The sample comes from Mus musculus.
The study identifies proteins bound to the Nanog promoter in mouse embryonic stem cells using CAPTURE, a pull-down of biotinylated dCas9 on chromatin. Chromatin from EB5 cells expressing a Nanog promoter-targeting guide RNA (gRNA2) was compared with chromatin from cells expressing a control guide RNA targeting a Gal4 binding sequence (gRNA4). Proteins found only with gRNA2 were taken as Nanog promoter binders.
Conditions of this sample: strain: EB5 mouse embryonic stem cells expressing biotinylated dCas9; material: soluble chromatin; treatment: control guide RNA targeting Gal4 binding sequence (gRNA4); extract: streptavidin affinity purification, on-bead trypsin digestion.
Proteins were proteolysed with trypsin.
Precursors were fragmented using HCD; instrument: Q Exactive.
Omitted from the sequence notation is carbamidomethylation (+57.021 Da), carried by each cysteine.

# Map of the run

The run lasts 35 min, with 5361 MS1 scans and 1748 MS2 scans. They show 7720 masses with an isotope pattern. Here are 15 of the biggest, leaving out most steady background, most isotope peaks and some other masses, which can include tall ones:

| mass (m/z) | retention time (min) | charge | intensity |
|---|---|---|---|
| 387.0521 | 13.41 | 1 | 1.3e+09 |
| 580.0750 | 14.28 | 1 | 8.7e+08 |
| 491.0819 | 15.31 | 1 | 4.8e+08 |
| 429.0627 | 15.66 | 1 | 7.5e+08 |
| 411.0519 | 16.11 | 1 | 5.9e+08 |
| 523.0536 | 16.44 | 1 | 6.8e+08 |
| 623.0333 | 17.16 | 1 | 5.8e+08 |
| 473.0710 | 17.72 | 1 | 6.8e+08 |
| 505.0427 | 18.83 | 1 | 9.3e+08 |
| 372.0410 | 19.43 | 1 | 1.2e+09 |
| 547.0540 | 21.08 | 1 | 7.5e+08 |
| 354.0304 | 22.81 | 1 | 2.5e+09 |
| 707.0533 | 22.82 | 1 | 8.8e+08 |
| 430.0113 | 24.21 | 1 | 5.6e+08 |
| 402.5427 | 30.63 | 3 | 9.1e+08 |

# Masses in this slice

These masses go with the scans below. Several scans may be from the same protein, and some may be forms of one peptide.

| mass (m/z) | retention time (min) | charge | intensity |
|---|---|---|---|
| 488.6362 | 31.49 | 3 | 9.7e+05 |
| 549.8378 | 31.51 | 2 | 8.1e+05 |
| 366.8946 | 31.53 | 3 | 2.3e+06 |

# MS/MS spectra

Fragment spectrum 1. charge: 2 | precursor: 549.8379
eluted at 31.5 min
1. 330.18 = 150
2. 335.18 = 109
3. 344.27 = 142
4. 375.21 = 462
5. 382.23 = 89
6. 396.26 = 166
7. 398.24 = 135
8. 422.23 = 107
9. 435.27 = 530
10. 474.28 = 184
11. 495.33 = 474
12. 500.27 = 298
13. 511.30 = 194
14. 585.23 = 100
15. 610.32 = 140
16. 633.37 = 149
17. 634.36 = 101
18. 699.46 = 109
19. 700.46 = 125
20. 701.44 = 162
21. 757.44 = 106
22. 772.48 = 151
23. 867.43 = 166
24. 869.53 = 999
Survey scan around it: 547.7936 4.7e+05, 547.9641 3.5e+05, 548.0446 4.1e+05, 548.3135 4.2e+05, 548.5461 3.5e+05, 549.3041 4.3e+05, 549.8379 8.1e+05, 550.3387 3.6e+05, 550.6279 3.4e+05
Labelled peaks: y3 +PMK = 375.21; y4 +V = 474.28; y6 +KV = 701.44; y7 +A = 772.48; y8 +P = 869.53; y8²⁺ = 435.27; b4 = 398.24; int. PAKV = 396.26; int. PAKVV = 495.33
Top candidate: KTPAKVVPMK (0.98)
Source protein: Nucleolin (Ncl, P09405)

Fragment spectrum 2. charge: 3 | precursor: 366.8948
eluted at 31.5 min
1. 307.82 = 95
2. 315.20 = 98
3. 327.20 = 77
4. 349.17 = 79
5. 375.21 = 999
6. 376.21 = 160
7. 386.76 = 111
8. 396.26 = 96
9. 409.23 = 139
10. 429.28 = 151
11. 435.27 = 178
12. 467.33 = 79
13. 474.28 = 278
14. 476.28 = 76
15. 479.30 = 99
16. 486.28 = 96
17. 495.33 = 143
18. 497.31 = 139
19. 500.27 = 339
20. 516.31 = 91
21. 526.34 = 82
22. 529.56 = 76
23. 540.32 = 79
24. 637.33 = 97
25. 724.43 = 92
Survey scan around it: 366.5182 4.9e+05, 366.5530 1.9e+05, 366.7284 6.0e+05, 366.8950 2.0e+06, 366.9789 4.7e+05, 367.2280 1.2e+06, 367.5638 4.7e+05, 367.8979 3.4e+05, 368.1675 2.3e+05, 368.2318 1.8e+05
The same neutral mass as scan 1, in a different charge state and at about the same time. Recurring here: that scan's y3, y4 and y8²⁺.
Labelled peaks: y3 +PMK = 375.21; y4 +V = 474.28; y8²⁺ = 435.27; b3 +KTP = 327.20; b5 +AK = 526.34; int. PAKV = 396.26; int. PAKVV = 495.33
Top candidate: KTPAKVVPMK (0.98)
Source protein: Nucleolin (Ncl, P09405)

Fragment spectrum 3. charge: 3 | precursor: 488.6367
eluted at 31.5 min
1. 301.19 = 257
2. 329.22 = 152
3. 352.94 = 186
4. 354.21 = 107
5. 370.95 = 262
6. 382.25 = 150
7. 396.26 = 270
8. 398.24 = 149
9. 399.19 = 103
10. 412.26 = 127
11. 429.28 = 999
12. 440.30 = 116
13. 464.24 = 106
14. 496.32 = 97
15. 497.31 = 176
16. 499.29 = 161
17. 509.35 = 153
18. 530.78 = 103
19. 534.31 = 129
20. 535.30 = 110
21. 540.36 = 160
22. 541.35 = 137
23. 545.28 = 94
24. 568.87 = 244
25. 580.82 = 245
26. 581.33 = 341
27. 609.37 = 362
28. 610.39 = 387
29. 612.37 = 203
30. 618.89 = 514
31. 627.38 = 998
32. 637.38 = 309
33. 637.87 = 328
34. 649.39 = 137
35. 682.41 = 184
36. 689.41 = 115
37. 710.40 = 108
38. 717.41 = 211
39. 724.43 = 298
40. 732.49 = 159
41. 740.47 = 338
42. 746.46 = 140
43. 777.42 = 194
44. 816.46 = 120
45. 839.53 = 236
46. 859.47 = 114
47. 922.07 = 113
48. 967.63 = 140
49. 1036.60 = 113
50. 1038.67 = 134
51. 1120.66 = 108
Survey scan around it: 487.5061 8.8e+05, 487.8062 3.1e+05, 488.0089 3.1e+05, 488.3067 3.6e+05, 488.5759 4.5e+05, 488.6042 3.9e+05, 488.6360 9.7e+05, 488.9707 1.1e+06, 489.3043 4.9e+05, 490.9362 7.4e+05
Labelled peaks: y4 = 429.28; y6 +PT = 627.38; y7 +I = 740.47; y8 +V = 839.53; y9 +K = 967.63; y10 +A = 1038.67; y12²⁺ +TP = 618.89; b7 = 724.43; y4-NH3 = 412.26; y6-H2O = 609.37; b7-NH3²⁺ = 354.21; a3 = 301.19; int. PAKV = 396.26; int. TPAK = 398.24; int. PAKVI = 509.35
Top candidate: NITPAKVIPTPGKK (0.99)
Source protein: Nucleolin (Ncl, P09405)

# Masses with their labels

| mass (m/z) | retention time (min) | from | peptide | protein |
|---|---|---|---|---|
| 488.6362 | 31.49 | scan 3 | NITPAKVIPTPGKK | Ncl |
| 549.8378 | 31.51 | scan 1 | KTPAKVVPMK | Ncl |
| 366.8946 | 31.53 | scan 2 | KTPAKVVPMK | Ncl |

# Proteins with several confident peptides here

- Scans 1, 2 and 3: 2 peptides of Nucleolin (Ncl, P09405). These scans cover residues 97-110 and 226-235 of its 707 residues.